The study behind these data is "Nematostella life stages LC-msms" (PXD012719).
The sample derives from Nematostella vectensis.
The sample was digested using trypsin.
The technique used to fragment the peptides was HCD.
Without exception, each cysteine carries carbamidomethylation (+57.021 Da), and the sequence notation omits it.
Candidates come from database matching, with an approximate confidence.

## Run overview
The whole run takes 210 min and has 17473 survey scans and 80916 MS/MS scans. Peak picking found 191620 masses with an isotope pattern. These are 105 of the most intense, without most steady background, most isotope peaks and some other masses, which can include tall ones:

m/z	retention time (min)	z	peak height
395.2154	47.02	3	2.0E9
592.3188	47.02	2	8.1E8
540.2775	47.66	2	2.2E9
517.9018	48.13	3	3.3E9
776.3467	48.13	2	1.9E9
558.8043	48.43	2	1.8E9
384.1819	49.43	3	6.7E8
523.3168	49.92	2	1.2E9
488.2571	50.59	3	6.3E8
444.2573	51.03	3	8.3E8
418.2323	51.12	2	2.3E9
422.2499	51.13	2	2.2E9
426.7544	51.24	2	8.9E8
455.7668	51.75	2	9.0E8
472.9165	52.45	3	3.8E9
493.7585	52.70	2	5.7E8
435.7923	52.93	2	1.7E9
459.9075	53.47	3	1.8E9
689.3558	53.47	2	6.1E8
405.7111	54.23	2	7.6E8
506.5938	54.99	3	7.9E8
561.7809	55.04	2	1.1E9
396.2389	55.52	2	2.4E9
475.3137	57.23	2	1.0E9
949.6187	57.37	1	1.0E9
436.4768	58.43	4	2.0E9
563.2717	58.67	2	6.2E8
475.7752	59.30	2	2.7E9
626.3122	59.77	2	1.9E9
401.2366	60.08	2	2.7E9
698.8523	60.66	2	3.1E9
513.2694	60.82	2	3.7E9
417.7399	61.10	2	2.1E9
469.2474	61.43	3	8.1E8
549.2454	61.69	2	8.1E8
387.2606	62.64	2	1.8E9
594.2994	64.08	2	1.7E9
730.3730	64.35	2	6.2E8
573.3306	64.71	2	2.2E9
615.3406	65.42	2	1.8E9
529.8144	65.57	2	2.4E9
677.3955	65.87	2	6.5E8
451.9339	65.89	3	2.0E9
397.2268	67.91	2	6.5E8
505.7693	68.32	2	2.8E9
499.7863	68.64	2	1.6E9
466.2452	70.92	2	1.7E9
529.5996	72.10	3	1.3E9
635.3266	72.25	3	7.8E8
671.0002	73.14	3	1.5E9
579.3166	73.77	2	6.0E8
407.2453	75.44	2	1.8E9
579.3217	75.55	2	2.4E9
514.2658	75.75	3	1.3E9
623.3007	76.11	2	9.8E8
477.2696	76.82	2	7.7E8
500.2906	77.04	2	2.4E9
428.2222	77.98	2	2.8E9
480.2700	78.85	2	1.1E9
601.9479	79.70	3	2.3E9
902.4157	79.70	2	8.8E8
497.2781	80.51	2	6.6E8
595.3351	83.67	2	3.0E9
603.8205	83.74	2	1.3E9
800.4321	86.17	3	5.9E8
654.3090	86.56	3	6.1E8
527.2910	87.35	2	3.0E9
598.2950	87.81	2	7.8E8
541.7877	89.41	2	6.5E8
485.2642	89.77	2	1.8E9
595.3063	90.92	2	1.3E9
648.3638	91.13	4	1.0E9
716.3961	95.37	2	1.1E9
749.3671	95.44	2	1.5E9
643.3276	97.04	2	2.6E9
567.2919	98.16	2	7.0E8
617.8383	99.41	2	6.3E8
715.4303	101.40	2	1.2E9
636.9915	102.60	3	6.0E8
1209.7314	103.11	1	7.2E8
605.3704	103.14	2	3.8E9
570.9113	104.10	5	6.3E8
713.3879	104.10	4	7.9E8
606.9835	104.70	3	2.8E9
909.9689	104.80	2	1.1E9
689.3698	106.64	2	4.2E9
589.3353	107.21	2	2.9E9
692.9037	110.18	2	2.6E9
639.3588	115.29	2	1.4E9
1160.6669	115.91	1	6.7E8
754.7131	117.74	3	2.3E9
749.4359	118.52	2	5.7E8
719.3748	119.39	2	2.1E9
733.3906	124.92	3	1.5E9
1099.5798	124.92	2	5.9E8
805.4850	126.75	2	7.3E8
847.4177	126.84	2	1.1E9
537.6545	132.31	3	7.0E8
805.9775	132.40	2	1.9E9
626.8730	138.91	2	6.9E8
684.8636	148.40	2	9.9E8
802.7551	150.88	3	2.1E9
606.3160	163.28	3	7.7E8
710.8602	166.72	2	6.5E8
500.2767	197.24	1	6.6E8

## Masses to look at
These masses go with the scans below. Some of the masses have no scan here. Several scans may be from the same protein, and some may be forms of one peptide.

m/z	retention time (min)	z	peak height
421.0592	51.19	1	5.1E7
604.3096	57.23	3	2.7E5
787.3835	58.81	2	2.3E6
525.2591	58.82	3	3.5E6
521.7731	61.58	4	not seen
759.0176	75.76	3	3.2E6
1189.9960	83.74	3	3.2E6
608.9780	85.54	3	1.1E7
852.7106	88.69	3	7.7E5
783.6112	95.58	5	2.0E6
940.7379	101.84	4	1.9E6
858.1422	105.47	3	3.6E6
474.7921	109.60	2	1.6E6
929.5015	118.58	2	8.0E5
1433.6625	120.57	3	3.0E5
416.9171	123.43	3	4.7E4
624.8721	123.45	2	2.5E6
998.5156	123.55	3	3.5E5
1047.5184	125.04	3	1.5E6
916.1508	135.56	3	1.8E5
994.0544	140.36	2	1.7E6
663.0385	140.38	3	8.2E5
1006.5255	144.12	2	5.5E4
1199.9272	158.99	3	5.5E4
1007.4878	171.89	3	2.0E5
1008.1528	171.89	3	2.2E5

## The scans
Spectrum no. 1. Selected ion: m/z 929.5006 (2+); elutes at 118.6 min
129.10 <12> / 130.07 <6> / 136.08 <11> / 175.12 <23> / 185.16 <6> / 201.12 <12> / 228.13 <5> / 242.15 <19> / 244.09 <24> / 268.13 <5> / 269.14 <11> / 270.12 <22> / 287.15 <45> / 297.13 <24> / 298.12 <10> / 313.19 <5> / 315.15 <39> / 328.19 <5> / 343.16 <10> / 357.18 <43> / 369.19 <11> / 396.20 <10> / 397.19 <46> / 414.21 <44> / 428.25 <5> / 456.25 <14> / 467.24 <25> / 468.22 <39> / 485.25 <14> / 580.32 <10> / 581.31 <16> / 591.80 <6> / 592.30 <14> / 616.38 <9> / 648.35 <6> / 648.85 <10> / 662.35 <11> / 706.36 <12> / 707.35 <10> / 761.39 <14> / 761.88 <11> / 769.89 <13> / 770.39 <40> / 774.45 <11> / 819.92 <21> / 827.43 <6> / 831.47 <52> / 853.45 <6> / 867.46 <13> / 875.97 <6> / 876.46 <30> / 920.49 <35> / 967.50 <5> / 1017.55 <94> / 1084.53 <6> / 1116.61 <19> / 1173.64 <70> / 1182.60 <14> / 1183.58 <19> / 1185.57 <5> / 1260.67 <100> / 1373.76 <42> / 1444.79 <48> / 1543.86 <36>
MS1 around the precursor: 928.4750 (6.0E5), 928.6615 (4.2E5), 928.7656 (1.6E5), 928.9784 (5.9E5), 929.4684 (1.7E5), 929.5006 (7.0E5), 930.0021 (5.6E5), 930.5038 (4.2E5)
Assignments: 175.12 is y1+, 201.12 is int(LS), 242.15 is int(QL), 287.15 is a2+, 297.13 is b2-H2O+, 298.12 is b2-NH3+, 315.15 is b2+, 396.20 is b3-H2O+, 397.19 is b3-NH3+, 414.21 is b3+, 467.24 is b4-H2O+, 468.22 is b4-NH3+, 485.25 is b4+, 580.32 is b5-H2O+, 581.31 is b5-NH3+, 616.38 is y5+, 774.45 is y7+, 831.47 is y8+, 920.49 is parent-H2O++, 1017.55 is y9+, 1116.61 is y10+, 1173.64 is y11+, 1260.67 is y12+, 1373.76 is y13+, 1444.79 is y14+, 1543.86 is y15+
Match: QWVALSGVWGGTTQLVR (firm)
Source protein: Group XV phospholipase A2 (NEMVEDRAFT_v1g192479, A7SQQ2)

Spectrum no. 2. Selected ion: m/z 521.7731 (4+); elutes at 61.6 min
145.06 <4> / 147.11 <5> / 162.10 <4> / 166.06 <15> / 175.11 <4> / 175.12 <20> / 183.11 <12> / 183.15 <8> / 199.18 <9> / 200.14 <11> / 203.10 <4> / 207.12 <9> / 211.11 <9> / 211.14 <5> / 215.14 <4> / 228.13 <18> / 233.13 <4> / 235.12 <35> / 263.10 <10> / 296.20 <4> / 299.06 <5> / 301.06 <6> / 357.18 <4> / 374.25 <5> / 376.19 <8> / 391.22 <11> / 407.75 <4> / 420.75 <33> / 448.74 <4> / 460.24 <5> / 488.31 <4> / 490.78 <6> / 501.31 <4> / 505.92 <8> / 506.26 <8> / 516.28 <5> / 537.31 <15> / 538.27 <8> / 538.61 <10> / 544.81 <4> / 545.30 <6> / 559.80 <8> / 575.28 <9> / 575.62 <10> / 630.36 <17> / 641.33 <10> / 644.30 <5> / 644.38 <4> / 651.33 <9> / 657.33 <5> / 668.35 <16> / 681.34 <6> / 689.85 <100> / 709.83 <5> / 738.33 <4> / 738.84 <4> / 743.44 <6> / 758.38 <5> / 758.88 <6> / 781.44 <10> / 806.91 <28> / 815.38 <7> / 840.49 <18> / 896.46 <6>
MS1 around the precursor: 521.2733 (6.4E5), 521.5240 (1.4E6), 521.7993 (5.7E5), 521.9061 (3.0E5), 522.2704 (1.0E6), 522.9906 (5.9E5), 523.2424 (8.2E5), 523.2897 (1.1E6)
Assignments: none made
Match: not identified

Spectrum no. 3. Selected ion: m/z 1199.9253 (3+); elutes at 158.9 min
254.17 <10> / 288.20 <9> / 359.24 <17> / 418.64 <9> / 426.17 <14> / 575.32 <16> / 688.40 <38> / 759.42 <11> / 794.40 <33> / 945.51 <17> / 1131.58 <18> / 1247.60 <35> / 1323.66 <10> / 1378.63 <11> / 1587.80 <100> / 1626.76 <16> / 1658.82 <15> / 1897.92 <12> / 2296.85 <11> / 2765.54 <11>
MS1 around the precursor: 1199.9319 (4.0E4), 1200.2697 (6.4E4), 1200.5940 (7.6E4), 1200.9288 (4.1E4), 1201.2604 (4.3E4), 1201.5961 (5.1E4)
Assignments: 288.20 is y2+, 359.24 is y3+, 426.17 is b3+, 575.32 is y5+, 688.40 is y6+, 759.42 is y7+, 794.40 is y14++, 945.51 is y8+, 1131.58 is y10+, 1587.80 is y14+, 1658.82 is y15+
Match: FYDLVSQQPIMSISTTQAPLMDADWALTDALR (good)
Source protein: Nucleoporin Nup37 (NEMVEDRAFT_v1g242089, A7S101)

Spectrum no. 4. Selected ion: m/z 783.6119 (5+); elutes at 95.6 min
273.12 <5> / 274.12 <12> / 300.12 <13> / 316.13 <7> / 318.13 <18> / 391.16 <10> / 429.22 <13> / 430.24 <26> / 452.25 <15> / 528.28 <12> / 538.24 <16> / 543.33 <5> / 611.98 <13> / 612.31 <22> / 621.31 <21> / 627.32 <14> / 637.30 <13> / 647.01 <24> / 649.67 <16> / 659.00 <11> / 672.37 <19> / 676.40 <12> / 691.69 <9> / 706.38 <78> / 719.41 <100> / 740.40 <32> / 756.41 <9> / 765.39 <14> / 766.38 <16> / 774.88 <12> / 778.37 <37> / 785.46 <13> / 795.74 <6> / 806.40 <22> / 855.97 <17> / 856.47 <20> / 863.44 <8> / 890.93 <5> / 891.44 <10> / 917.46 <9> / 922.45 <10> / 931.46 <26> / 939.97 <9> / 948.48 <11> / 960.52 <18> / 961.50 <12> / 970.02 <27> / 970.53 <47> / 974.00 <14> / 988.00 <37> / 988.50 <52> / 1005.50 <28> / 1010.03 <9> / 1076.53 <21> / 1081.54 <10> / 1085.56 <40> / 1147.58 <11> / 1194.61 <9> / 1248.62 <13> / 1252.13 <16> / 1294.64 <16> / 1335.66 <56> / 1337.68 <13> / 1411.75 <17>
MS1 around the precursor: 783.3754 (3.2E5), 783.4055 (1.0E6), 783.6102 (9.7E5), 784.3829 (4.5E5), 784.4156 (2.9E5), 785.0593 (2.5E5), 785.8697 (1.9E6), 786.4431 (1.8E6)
Assignments: 429.22 is int(IPMS), 452.25 is int(PPEK), 528.28 is int(PMSIV), 621.31 is b16+++, 647.01 is y18+++, 659.00 is b17+++, 706.38 is y13++, 855.97 is y16++, 856.47 is y16++ M+1, 922.45 is b16-H2O++, 931.46 is b16++, 960.52 is y9+, 961.50 is y18-NH3++, 970.02 is y18++, 988.00 is b17++, 988.50 is b17++ M+1, 1411.75 is y13+
Match: RTIVGSVSEFCLHHTHIPMSIVPPEKPDGLGFINK with an M+1 precursor (tentative)
Source protein: UspA domain-containing protein (NEMVEDRAFT_v1g240837, A7RUT2), if the peptide is right

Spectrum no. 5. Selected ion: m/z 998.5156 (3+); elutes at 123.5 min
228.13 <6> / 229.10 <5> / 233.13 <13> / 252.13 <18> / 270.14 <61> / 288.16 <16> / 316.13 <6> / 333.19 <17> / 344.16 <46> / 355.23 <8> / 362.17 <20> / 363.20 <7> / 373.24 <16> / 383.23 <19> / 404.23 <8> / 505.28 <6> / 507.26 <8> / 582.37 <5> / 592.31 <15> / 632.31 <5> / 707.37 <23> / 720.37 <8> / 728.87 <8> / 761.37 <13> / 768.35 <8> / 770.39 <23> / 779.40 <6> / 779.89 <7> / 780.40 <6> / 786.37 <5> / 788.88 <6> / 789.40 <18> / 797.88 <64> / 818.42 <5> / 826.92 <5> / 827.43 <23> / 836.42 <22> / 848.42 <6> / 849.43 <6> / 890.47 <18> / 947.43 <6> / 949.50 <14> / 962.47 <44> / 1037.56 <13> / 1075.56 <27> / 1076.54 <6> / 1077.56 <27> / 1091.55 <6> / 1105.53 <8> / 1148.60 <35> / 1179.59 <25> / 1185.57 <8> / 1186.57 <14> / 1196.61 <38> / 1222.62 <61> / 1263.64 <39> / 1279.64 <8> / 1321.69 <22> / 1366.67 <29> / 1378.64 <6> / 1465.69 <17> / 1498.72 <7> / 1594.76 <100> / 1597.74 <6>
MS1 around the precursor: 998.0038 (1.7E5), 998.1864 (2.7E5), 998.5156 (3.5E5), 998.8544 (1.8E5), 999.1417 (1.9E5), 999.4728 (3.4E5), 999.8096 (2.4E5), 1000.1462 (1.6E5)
Assignments: 228.13 is b2+, 333.19 is y2+, 344.16 is int(PYT-H2O), 362.17 is int(PYT), 404.23 is y3+, 505.28 is y4+, 592.31 is y5+, 720.37 is y6+, 728.87 is b13++, 770.39 is b14-H2O++, 779.40 is b14++, 826.92 is b15-H2O++, 827.43 is b15-NH3++, 848.42 is y7+, 962.47 is y8+, 1075.56 is y9+, 1179.59 is b11-NH3+, 1196.61 is b11+, 1222.62 is y10+, 1321.69 is y11+
Match: QVTLLSHSLGCPYTLVFLNQQSTAWK with an M+2 precursor (good)
Source protein: Group XV phospholipase A2 (NEMVEDRAFT_v1g192479, A7SQQ2)

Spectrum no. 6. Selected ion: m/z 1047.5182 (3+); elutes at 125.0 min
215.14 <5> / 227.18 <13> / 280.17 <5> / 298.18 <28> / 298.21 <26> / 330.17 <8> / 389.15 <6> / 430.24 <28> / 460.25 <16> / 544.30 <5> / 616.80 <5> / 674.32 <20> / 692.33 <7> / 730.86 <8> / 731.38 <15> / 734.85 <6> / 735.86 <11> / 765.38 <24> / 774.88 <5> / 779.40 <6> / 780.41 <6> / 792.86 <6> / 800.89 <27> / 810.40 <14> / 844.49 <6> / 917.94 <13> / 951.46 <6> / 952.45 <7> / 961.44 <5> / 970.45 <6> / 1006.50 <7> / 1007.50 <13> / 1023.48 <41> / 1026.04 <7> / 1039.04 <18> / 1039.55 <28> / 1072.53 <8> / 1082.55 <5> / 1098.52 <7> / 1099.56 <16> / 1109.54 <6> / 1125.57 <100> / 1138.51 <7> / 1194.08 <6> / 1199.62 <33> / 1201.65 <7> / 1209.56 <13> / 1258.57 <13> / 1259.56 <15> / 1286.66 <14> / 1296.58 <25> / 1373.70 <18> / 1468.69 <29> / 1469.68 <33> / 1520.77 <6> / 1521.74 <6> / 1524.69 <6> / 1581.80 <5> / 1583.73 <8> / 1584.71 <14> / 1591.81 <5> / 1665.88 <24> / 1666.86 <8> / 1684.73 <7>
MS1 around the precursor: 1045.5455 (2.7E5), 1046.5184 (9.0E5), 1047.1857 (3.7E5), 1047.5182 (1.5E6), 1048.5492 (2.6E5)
Assignments: 460.25 is y4+, 616.80 is b13++, 674.32 is b14++, 730.86 is b15++, 765.38 is b16-H2O++, 800.89 is b17-H2O++, 844.49 is y8+, 917.94 is b19-H2O++, 961.44 is b20-H2O++, 970.45 is b20++, 1199.62 is y11+, 1286.66 is y12+, 1373.70 is y13+, 1520.77 is y14+, 1591.81 is y15+
Match: DASSALAHTGAHLDLSAFSSPEELASLGLDR with an M+2 precursor (good)
Source protein: Splicing factor 3A subunit 3 (NEMVEDRAFT_v1g142815, A7T279)

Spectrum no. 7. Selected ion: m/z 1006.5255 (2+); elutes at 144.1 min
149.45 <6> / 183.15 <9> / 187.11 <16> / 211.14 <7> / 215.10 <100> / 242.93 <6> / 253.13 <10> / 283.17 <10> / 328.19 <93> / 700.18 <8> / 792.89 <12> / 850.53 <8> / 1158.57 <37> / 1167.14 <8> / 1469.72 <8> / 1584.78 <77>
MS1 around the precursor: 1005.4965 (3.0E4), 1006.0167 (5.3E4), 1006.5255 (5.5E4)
Assignments: 183.15 is int(PL-CO), 187.11 is a2+, 211.14 is int(PL), 215.10 is b2+, 328.19 is b3+, 792.89 is y13++, 1158.57 is y9+, 1469.72 is y12-H2O+, 1584.78 is y13+
Match: DVLVPLSEPEIEDWLEK with an M+1 precursor (good)
Source protein: DNA polymerase epsilon subunit (NEMVEDRAFT_v1g108175, A7S7Y2)

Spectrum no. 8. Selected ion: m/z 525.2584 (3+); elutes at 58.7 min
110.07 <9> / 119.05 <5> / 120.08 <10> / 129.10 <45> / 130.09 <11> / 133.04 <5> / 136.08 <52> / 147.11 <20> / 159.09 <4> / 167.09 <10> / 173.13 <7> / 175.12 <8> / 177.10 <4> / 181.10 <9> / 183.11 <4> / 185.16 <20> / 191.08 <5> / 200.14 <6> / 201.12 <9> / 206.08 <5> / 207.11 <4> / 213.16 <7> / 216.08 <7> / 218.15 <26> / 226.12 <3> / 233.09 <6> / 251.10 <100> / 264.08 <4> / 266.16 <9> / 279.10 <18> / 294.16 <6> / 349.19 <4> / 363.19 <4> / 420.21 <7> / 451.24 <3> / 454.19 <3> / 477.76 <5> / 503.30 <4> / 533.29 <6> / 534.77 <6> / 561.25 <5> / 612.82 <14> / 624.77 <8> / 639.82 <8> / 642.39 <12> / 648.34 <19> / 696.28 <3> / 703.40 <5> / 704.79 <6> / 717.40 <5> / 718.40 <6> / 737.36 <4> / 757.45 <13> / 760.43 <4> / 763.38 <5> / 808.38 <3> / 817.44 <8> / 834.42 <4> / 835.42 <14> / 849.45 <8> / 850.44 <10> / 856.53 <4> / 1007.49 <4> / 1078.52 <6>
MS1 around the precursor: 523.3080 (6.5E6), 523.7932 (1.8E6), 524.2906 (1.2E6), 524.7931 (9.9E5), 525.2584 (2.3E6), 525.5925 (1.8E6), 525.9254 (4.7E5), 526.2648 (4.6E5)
Assignments: 110.07 is imm(H), 129.10 is y1-H2O+, 130.09 is y1-NH3+, 136.08 is imm(Y), 147.11 is y1+, 167.09 is y3++, 200.14 is y2-H2O+, 201.12 is y2-NH3+, 218.15 is y2+, 251.10 is a2+, 279.10 is b2+, 420.21 is y4+, 477.76 is y9++, 533.29 is y5+, 534.77 is y10++, 612.82 is y12++, 639.82 is y13-NH3++, 648.34 is y13++, 703.40 is y7+, 817.44 is y8+
Match: DYAGVNHNGILSDAK (firm)
Source protein: Group XV phospholipase A2 (NEMVEDRAFT_v1g192479, A7SQQ2)

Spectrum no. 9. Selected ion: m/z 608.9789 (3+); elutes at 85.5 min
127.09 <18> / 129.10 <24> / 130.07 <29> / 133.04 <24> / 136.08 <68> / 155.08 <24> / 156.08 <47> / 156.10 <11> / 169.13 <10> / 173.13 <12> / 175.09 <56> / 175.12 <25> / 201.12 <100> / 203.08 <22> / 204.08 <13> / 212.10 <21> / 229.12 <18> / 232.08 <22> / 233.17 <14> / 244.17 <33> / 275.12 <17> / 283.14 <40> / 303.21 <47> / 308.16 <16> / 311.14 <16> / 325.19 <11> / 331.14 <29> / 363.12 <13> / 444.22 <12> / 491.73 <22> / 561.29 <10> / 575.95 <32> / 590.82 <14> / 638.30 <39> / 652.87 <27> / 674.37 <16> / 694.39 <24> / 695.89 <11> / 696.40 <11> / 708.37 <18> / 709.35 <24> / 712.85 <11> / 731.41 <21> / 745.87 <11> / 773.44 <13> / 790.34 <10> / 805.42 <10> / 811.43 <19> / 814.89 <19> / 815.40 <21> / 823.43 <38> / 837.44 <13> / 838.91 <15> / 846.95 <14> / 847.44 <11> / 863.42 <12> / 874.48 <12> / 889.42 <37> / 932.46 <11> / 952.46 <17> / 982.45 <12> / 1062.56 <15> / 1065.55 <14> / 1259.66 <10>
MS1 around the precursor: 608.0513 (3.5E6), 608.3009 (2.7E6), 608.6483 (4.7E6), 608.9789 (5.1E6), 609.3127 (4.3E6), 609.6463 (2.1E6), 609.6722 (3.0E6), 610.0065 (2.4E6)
Assignments: 136.08 is imm(Y), 169.13 is a2+, 175.12 is y1+, 303.21 is y2+, 575.95 is y15+++, 694.39 is y5+, 712.85 is y12++, 805.42 is y6-H2O+, 814.89 is y14++, 815.40 is y14++ M+1, 823.43 is y6+, 863.42 is y15++
Match: VPGFGDTNTIEYLDKR (good)
Source protein: Group XV phospholipase A2 (NEMVEDRAFT_v1g192479, A7SQQ2)

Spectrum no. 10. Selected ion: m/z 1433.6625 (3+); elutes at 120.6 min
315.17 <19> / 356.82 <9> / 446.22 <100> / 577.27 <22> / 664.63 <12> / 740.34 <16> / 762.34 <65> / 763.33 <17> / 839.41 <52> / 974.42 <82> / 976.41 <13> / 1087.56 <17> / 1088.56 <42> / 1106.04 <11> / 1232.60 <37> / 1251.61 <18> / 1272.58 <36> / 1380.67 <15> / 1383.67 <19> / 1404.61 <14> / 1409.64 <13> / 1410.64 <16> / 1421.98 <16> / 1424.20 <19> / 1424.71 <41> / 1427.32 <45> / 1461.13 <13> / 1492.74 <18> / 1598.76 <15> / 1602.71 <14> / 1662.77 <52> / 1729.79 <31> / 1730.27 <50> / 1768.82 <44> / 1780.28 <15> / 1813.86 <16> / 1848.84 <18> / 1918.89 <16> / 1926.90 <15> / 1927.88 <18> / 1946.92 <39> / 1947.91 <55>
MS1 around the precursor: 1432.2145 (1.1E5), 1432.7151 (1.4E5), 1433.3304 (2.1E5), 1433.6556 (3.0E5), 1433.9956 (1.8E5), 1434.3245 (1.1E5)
Assignments: none made
Match: unknown

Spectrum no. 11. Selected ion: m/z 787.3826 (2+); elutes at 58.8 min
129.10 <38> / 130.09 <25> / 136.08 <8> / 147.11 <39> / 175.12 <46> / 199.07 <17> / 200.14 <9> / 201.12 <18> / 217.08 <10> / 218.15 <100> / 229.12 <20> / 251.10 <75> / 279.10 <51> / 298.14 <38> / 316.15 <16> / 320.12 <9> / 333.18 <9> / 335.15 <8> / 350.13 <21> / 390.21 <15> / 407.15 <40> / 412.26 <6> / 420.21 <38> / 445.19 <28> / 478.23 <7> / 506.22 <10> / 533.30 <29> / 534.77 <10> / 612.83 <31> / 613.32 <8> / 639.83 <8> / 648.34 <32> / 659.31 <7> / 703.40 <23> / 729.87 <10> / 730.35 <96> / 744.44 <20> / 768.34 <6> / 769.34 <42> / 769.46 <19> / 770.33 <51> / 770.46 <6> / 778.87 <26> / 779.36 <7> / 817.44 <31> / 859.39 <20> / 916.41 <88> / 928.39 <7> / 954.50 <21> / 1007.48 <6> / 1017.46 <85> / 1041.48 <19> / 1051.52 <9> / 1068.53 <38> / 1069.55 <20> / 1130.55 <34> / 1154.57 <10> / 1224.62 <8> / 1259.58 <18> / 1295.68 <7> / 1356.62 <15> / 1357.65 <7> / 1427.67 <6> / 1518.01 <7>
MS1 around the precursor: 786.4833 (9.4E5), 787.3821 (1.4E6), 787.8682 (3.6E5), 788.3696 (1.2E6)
The same neutral mass as scan 8, at another charge and at about the same time. The peaks in common include scan 8's y2+, y4+, y5+, y7+, y8+, y10++, y12++ and y13++.
Assignments: 129.10 is y1-H2O+, 130.09 is y1-NH3+, 136.08 is imm(Y), 147.11 is y1+, 200.14 is y2-H2O+, 201.12 is y2-NH3+, 218.15 is y2+, 251.10 is a2+, 279.10 is b2+, 316.15 is y3-NH3+, 333.18 is y3+, 350.13 is b3+, 407.15 is b4+, 420.21 is y4+, 478.23 is a5+, 506.22 is b5+, 533.30 is y5+, 534.77 is y10++, 612.83 is y12++, 639.83 is y13-NH3++, 648.34 is y13++, 703.40 is y7+, 729.87 is y14++, 778.87 is parent-NH3++, 817.44 is y8+, 928.39 is b9+, 954.50 is y9+, 1041.48 is b10+, 1051.52 is y10-NH3+, 1068.53 is y10+, 1154.57 is b11+, 1224.62 is y12+, 1295.68 is y13+, 1356.62 is b13+, 1427.67 is b14+
Match: DYAGVNHNGILSDAK (firm)
Source protein: Group XV phospholipase A2 (NEMVEDRAFT_v1g192479, A7SQQ2)
Probable co-eluting peptide: DTVELTGEPNESGAR (2+), giving 175.12 is y1+, 217.08 is b2+, 390.21 is y4+, 445.19 is b4+, 730.35 is y7+, 859.39 is y8+, 916.41 is y9+, 1017.46 is y10+, 1130.55 is y11+, 1259.58 is y12+

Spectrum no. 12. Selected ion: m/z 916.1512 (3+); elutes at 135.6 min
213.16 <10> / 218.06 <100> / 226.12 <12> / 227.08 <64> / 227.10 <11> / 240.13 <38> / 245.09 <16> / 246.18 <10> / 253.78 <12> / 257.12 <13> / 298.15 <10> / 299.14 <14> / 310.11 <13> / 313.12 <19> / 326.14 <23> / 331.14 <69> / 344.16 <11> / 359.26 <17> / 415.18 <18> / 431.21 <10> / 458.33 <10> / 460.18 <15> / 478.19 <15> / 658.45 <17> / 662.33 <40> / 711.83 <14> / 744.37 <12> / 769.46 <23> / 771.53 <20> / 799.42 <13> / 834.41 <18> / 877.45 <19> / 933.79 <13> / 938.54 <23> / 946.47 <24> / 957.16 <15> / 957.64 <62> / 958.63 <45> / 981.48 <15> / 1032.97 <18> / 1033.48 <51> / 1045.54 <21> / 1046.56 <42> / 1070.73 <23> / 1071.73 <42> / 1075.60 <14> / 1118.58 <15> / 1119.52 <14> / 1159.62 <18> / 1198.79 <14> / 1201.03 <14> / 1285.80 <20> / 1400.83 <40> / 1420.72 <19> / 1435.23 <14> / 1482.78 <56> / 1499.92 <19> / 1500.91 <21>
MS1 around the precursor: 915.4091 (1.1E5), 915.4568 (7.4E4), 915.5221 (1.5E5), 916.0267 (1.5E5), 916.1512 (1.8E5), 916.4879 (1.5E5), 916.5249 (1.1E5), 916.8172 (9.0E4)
Assignments: none made
Match: none found

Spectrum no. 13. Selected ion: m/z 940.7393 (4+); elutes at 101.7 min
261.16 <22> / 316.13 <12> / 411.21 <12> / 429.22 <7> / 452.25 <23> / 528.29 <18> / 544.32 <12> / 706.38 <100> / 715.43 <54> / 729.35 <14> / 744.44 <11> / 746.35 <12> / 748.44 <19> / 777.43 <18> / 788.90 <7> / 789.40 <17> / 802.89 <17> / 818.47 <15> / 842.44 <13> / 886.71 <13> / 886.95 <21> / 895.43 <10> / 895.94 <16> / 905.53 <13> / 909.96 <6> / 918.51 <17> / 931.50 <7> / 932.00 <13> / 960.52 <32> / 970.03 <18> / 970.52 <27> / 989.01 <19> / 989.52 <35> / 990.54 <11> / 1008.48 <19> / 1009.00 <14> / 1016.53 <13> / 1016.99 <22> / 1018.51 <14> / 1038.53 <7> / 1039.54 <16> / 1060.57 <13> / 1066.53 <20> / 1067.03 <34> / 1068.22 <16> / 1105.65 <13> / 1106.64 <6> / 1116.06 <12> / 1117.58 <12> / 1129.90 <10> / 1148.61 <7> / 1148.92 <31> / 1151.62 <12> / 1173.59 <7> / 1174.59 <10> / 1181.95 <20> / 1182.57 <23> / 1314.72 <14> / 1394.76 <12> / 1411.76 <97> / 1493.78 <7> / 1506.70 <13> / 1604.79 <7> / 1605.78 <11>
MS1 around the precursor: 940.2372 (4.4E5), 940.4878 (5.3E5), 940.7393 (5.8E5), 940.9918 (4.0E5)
Assignments: 261.16 is y2+, 316.13 is int(PMS), 429.22 is int(IPMS), 452.25 is int(PPEK), 528.29 is int(PMSIV), 706.38 is y13++, 748.44 is y7+, 909.96 is b16++, 960.52 is y9+, 970.03 is y18++, 1038.53 is y27+++, 1173.59 is b21++, 1314.72 is y12+, 1411.76 is y13+, 1493.78 is y14-NH3+
Match: TIVGSVSEFCLHHTHIPMSIVPPEKPDGLGFINK with an M+3 precursor (tentative)
Source protein: UspA domain-containing protein (NEMVEDRAFT_v1g240837, A7RUT2), if the peptide is right

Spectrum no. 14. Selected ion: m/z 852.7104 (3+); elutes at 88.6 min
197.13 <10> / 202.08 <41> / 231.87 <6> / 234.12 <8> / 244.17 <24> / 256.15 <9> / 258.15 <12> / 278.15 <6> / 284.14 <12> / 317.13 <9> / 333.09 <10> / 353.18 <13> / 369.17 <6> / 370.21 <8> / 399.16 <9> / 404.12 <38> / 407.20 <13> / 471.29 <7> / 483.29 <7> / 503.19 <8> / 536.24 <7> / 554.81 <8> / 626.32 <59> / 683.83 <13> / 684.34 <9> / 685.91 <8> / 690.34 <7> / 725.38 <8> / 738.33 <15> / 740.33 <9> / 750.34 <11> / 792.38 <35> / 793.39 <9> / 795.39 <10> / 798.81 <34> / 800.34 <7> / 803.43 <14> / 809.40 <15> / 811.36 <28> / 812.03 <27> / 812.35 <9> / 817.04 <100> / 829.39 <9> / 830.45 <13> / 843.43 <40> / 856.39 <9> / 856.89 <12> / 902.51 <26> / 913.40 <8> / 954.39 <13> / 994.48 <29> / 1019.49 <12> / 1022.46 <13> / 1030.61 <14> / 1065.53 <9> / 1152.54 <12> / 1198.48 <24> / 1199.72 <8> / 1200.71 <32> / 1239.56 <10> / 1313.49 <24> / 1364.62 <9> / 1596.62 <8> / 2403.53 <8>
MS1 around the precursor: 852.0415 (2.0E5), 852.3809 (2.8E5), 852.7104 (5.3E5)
Assignments: none made
Match: unknown

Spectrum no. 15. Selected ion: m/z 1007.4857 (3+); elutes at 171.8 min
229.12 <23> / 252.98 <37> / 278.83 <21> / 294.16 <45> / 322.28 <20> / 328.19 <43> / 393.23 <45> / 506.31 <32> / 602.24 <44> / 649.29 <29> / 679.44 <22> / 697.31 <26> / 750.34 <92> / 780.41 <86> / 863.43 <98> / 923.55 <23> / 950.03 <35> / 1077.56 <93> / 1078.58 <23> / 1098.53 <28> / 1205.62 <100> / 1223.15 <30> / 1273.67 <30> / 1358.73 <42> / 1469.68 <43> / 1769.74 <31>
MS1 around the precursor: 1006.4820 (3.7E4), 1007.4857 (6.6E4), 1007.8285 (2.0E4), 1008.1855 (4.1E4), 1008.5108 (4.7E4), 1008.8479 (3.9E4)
Assignments: 602.24 is b6+, 649.29 is y5+, 697.31 is int(PENLQD), 750.34 is y6+, 863.43 is y7+, 1077.56 is y9+, 1205.62 is y10+
Match: SGDVENPENLQDLTGFVQTLLTQMQDK (tentative)
Source protein: Heat shock factor-binding protein 1 (NEMVEDRAFT_v1g237320, A7SJY7), if the peptide is right

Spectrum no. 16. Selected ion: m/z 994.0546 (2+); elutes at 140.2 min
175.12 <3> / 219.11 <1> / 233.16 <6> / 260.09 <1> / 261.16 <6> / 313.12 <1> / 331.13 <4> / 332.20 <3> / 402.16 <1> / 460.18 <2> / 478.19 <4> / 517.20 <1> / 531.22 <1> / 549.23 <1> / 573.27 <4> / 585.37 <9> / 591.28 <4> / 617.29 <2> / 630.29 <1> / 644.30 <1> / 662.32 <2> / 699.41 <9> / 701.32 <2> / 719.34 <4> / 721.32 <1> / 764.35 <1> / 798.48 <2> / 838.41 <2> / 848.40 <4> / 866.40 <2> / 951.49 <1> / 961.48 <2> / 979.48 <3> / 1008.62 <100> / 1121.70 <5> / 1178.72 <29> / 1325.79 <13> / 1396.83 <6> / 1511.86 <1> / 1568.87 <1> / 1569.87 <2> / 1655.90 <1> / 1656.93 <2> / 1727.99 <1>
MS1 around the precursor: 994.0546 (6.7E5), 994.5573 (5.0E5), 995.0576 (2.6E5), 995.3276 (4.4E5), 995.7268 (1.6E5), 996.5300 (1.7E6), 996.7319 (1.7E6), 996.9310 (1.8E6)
Assignments: 175.12 is y1+, 219.11 is int(FA), 233.16 is a2+, 260.09 is int(SGD), 261.16 is b2+, 331.13 is int(ASGD), 332.20 is b3+, 573.27 is b6-H2O+, 585.37 is y5+, 591.28 is b6+, 644.30 is b7-H2O+, 662.32 is b7+, 699.41 is y6+, 798.48 is y7+, 838.41 is a9+, 848.40 is b9-H2O+, 866.40 is b9+, 951.49 is a10+, 961.48 is b10-H2O+, 979.48 is b10+, 1008.62 is y9+, 1121.70 is y10+, 1178.72 is y11+, 1325.79 is y12+, 1396.83 is y13+, 1511.86 is y14+, 1568.87 is y15+, 1569.87 is y15+ M+1, 1655.90 is y16+
Match: LFASGDAFGIPLVNPLTVR (firm)
Source protein: Group XV phospholipase A2 (NEMVEDRAFT_v1g192479, A7SQQ2)

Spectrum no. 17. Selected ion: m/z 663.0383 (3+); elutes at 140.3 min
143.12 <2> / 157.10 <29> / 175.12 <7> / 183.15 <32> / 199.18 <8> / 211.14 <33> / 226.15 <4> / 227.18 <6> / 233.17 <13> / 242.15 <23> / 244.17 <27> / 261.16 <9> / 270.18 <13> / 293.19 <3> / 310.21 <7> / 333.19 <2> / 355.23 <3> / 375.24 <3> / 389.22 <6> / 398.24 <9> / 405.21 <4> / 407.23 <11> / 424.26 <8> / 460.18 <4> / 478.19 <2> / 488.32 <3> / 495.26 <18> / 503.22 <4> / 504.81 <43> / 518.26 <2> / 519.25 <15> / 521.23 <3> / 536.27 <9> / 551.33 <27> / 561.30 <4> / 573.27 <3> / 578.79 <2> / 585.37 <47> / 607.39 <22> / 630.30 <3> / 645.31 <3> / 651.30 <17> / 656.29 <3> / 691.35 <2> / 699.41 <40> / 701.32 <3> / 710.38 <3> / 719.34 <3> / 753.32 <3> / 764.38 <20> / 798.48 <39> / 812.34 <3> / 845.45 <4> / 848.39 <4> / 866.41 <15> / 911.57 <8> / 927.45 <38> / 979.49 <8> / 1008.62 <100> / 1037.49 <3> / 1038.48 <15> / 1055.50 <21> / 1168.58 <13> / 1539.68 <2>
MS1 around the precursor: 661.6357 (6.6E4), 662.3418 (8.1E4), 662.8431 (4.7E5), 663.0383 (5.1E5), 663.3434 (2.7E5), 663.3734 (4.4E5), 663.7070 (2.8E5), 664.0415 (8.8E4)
Same neutral mass as scan 16, at another charge and at about the same time. The peaks in common include scan 16's b2+, b9+, b10+, y1+, y5+, y6+, y7+ and y9+.
Assignments: 175.12 is y1+, 183.15 is int(IP-CO), 211.14 is int(IP), 233.17 is a2+, 261.16 is b2+, 293.19 is y5++, 310.21 is int(PLV), 375.24 is y3+, 389.22 is int(AFGI), 424.26 is int(PLVN), 488.32 is y4+, 504.81 is y9++, 573.27 is b6-H2O+, 585.37 is y5+, 699.41 is y6+, 798.48 is y7+, 848.39 is b9-H2O+, 866.41 is b9+, 911.57 is y8+, 979.49 is b10+, 1008.62 is y9+
Match: LFASGDAFGIPLVNPLTVR (good)
Source protein: Group XV phospholipase A2 (NEMVEDRAFT_v1g192479, A7SQQ2)

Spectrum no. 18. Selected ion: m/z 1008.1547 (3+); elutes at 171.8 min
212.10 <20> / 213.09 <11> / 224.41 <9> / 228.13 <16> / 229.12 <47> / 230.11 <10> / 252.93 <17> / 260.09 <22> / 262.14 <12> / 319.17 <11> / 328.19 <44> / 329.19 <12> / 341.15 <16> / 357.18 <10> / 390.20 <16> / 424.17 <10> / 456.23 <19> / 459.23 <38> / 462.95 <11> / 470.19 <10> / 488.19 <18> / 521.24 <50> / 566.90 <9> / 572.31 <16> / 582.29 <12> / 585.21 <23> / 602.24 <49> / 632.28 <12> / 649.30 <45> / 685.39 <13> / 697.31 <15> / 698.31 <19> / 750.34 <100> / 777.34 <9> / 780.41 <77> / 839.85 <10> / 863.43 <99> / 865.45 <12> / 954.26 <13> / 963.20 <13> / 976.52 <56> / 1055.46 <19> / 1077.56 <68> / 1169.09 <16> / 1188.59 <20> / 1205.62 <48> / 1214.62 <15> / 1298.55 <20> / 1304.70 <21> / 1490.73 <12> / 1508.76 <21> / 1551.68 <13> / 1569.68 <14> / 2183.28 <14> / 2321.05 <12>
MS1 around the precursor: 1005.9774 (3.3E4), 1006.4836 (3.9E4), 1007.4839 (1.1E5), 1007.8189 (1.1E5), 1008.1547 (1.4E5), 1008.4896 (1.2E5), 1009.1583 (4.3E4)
Assignments: 212.10 is int(NP), 228.13 is int(NL), 229.12 is int(VE), 230.11 is int(QT), 260.09 is b3+, 262.14 is y2+, 341.15 is b4-H2O+, 357.18 is int(ENL), 390.20 is y3+, 470.19 is b5-H2O+, 488.19 is b5+, 521.24 is y4+, 582.29 is int(PENLQ), 585.21 is b6-NH3+, 602.24 is b6+, 632.28 is y5-NH3+, 649.30 is y5+, 697.31 is int(PENLQD), 698.31 is int(PENLQD) M+1, 750.34 is y6+, 863.43 is y7+, 976.52 is y8+, 1055.46 is b10+, 1077.56 is y9+, 1188.59 is y10-NH3+, 1205.62 is y10+, 1298.55 is b12+, 1304.70 is y11+, 1508.76 is y13+, 1551.68 is b15-H2O+, 1569.68 is b15+
Match: SGDVENPENLQDLTGFVQTLLTQMQDK with an M+2 precursor (firm)
Source protein: Heat shock factor-binding protein 1 (NEMVEDRAFT_v1g237320, A7SJY7)

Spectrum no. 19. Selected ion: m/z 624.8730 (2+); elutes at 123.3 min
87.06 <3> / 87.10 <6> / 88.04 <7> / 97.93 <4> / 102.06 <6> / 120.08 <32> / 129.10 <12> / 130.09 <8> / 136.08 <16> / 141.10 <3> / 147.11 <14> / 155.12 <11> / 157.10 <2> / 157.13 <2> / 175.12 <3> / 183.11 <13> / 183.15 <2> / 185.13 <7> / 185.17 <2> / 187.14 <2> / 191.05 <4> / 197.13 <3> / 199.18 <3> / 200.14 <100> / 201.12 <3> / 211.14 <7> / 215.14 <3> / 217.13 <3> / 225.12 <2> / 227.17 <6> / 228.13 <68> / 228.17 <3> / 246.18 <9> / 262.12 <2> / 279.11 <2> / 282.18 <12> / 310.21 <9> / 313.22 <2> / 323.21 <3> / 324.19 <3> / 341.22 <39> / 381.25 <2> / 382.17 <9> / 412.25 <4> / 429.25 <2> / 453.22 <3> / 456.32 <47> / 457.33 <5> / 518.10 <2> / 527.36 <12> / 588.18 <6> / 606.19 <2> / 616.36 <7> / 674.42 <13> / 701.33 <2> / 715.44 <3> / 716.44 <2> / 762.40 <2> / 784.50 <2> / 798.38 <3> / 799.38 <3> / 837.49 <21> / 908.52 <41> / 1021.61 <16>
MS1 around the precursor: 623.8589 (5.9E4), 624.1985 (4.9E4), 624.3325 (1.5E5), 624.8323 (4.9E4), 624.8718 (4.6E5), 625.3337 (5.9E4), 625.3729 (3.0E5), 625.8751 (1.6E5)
Assignments: 87.06 is a1+, 120.08 is imm(F), 129.10 is y1-H2O+, 130.09 is y1-NH3+, 136.08 is imm(Y), 147.11 is y1+, 157.13 is int(IA-CO), 183.15 is int(PL-CO), 185.13 is int(IA), 199.18 is int(LI-CO), 200.14 is a2+, 211.14 is int(PL), 227.17 is int(LI), 228.13 is b2+, 228.17 is y2-H2O+, 246.18 is y2+, 282.18 is int(APL), 310.21 is int(PLV), 313.22 is a3+, 323.21 is b3-H2O+, 324.19 is b3-NH3+, 341.22 is b3+, 381.25 is int(APLV), 382.17 is int(AYF), 412.25 is b4+, 429.25 is int(FAPL), 453.22 is int(AYFA), 456.32 is y4+, 527.36 is y5+, 674.42 is y6+, 837.49 is y7+, 908.52 is y8+, 1021.61 is y9+
Match: NLIAYFAPLVK (firm)
Source protein: Group XV phospholipase A2 (NEMVEDRAFT_v1g192479, A7SQQ2)

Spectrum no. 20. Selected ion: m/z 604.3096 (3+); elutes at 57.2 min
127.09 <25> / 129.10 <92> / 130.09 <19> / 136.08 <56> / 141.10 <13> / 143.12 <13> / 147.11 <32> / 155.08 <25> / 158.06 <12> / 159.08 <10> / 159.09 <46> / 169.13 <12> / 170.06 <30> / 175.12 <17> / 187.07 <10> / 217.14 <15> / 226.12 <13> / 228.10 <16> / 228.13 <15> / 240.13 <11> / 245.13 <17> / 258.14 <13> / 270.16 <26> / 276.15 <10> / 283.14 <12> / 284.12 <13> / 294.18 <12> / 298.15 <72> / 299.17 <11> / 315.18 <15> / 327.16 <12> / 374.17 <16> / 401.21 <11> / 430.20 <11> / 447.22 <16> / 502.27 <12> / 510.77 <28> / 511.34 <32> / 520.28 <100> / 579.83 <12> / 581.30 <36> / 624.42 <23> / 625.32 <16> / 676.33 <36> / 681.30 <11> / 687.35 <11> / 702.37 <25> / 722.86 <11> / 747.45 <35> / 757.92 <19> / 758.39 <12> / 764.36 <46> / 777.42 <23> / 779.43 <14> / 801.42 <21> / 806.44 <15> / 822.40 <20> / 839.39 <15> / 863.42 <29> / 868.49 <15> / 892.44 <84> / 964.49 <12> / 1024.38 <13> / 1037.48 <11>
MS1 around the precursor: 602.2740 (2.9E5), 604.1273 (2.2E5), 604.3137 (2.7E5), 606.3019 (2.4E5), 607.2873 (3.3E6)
Assignments: 127.09 is b2-NH3++, 129.10 is y1-H2O+, 130.09 is y1-NH3+, 136.08 is imm(Y), 147.11 is y1+, 258.14 is y2-H2O+, 276.15 is y2+, 447.22 is y4+, 511.34 is b4+, 624.42 is b5+, 676.33 is y6+, 822.40 is b14-H2O++, 839.39 is y7+, 868.49 is b7+
Match: LRQLIEDTYTQNGEK with an M+3 precursor (good)
Source protein: Group XV phospholipase A2 (NEMVEDRAFT_v1g192479, A7SQQ2)

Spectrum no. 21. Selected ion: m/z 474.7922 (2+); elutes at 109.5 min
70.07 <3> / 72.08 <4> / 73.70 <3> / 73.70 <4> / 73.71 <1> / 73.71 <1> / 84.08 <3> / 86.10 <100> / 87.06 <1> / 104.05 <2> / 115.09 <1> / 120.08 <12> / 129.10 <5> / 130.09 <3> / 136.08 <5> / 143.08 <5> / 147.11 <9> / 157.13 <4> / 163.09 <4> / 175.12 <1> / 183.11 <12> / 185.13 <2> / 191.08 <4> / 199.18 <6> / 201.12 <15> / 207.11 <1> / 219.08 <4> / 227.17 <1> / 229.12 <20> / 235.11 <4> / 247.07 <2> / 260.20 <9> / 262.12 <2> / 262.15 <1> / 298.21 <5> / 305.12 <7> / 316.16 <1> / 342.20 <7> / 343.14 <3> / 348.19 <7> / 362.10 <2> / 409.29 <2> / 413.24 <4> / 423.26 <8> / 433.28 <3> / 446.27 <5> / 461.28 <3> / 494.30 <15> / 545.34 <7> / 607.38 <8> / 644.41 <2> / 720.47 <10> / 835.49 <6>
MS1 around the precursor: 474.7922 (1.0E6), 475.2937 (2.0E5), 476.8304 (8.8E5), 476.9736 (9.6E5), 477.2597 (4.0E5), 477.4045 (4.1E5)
Assignments: 84.08 is imm(K-NH3), 86.10 is imm(L/I), 129.10 is y1-H2O+, 130.09 is y1-NH3+, 136.08 is imm(Y), 147.11 is y1+, 157.13 is int(IA-CO), 185.13 is int(IA), 199.18 is int(LI-CO), 201.12 is a2+, 207.11 is int(AY-CO), 227.17 is int(LI), 229.12 is b2+, 235.11 is int(AY), 260.20 is y2+, 298.21 is int(LIA), 342.20 is b3+, 348.19 is int(IAY), 413.24 is int(DLIA), 423.26 is y3+, 461.28 is int(LIAY), 494.30 is y4+, 607.38 is y5+, 720.47 is y6+, 835.49 is y7+
Match: LDLIAYLK (firm)
Source protein: Cytochrome c domain-containing protein (NEMVEDRAFT_v1g164353, A7RZ03)

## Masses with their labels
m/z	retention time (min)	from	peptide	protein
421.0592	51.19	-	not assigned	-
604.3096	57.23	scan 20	LRQLIEDTYTQNGEK with an M+3 precursor	Group XV phospholipase A2 (A7SQQ2)
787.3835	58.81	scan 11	DYAGVNHNGILSDAK	Group XV phospholipase A2 (A7SQQ2)
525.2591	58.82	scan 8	DYAGVNHNGILSDAK	Group XV phospholipase A2 (A7SQQ2)
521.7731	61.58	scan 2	not assigned	-
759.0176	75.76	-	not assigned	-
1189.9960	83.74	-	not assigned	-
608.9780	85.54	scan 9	VPGFGDTNTIEYLDKR	Group XV phospholipase A2 (A7SQQ2)
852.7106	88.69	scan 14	not assigned	-
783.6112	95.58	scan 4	RTIVGSVSEFCLHHTHIPMSIVPPEKPDGLGFINK with an M+1 precursor (uncertain)	UspA domain-containing protein (A7RUT2), if the peptide is right
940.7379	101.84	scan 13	TIVGSVSEFCLHHTHIPMSIVPPEKPDGLGFINK with an M+3 precursor (uncertain)	UspA domain-containing protein (A7RUT2), if the peptide is right
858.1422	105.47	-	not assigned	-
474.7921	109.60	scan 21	LDLIAYLK	Cytochrome c domain-containing protein (A7RZ03)
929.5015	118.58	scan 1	QWVALSGVWGGTTQLVR	Group XV phospholipase A2 (A7SQQ2)
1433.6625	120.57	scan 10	not assigned	-
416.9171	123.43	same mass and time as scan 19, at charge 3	NLIAYFAPLVK	Group XV phospholipase A2 (A7SQQ2)
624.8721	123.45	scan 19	NLIAYFAPLVK	Group XV phospholipase A2 (A7SQQ2)
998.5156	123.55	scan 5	QVTLLSHSLGCPYTLVFLNQQSTAWK with an M+2 precursor	Group XV phospholipase A2 (A7SQQ2)
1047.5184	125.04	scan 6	DASSALAHTGAHLDLSAFSSPEELASLGLDR with an M+2 precursor	Splicing factor 3A subunit 3 (A7T279)
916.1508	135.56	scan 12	not assigned	-
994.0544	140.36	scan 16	LFASGDAFGIPLVNPLTVR	Group XV phospholipase A2 (A7SQQ2)
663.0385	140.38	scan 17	LFASGDAFGIPLVNPLTVR	Group XV phospholipase A2 (A7SQQ2)
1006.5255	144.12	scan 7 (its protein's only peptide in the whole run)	DVLVPLSEPEIEDWLEK with an M+1 precursor	DNA polymerase epsilon subunit (A7S7Y2) (rests on one peptide)
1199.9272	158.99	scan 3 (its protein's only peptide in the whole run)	FYDLVSQQPIMSISTTQAPLMDADWALTDALR	Nucleoporin Nup37 (A7S101) (rests on one peptide)
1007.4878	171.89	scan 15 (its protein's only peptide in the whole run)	SGDVENPENLQDLTGFVQTLLTQMQDK (uncertain)	Heat shock factor-binding protein 1 (A7SJY7), if the peptide is right (rests on one peptide)
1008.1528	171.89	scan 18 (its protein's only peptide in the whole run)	SGDVENPENLQDLTGFVQTLLTQMQDK with an M+2 precursor	Heat shock factor-binding protein 1 (A7SJY7) (rests on one peptide)

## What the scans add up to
- Scans 1, 5, 8, 9, 11, 16, 17, 19 and 20: 7 peptides of Group XV phospholipase A2 (NEMVEDRAFT_v1g192479, A7SQQ2). These scans cover residues 111-137, 171-211, 217-252 and 385-399 of its 410 residues.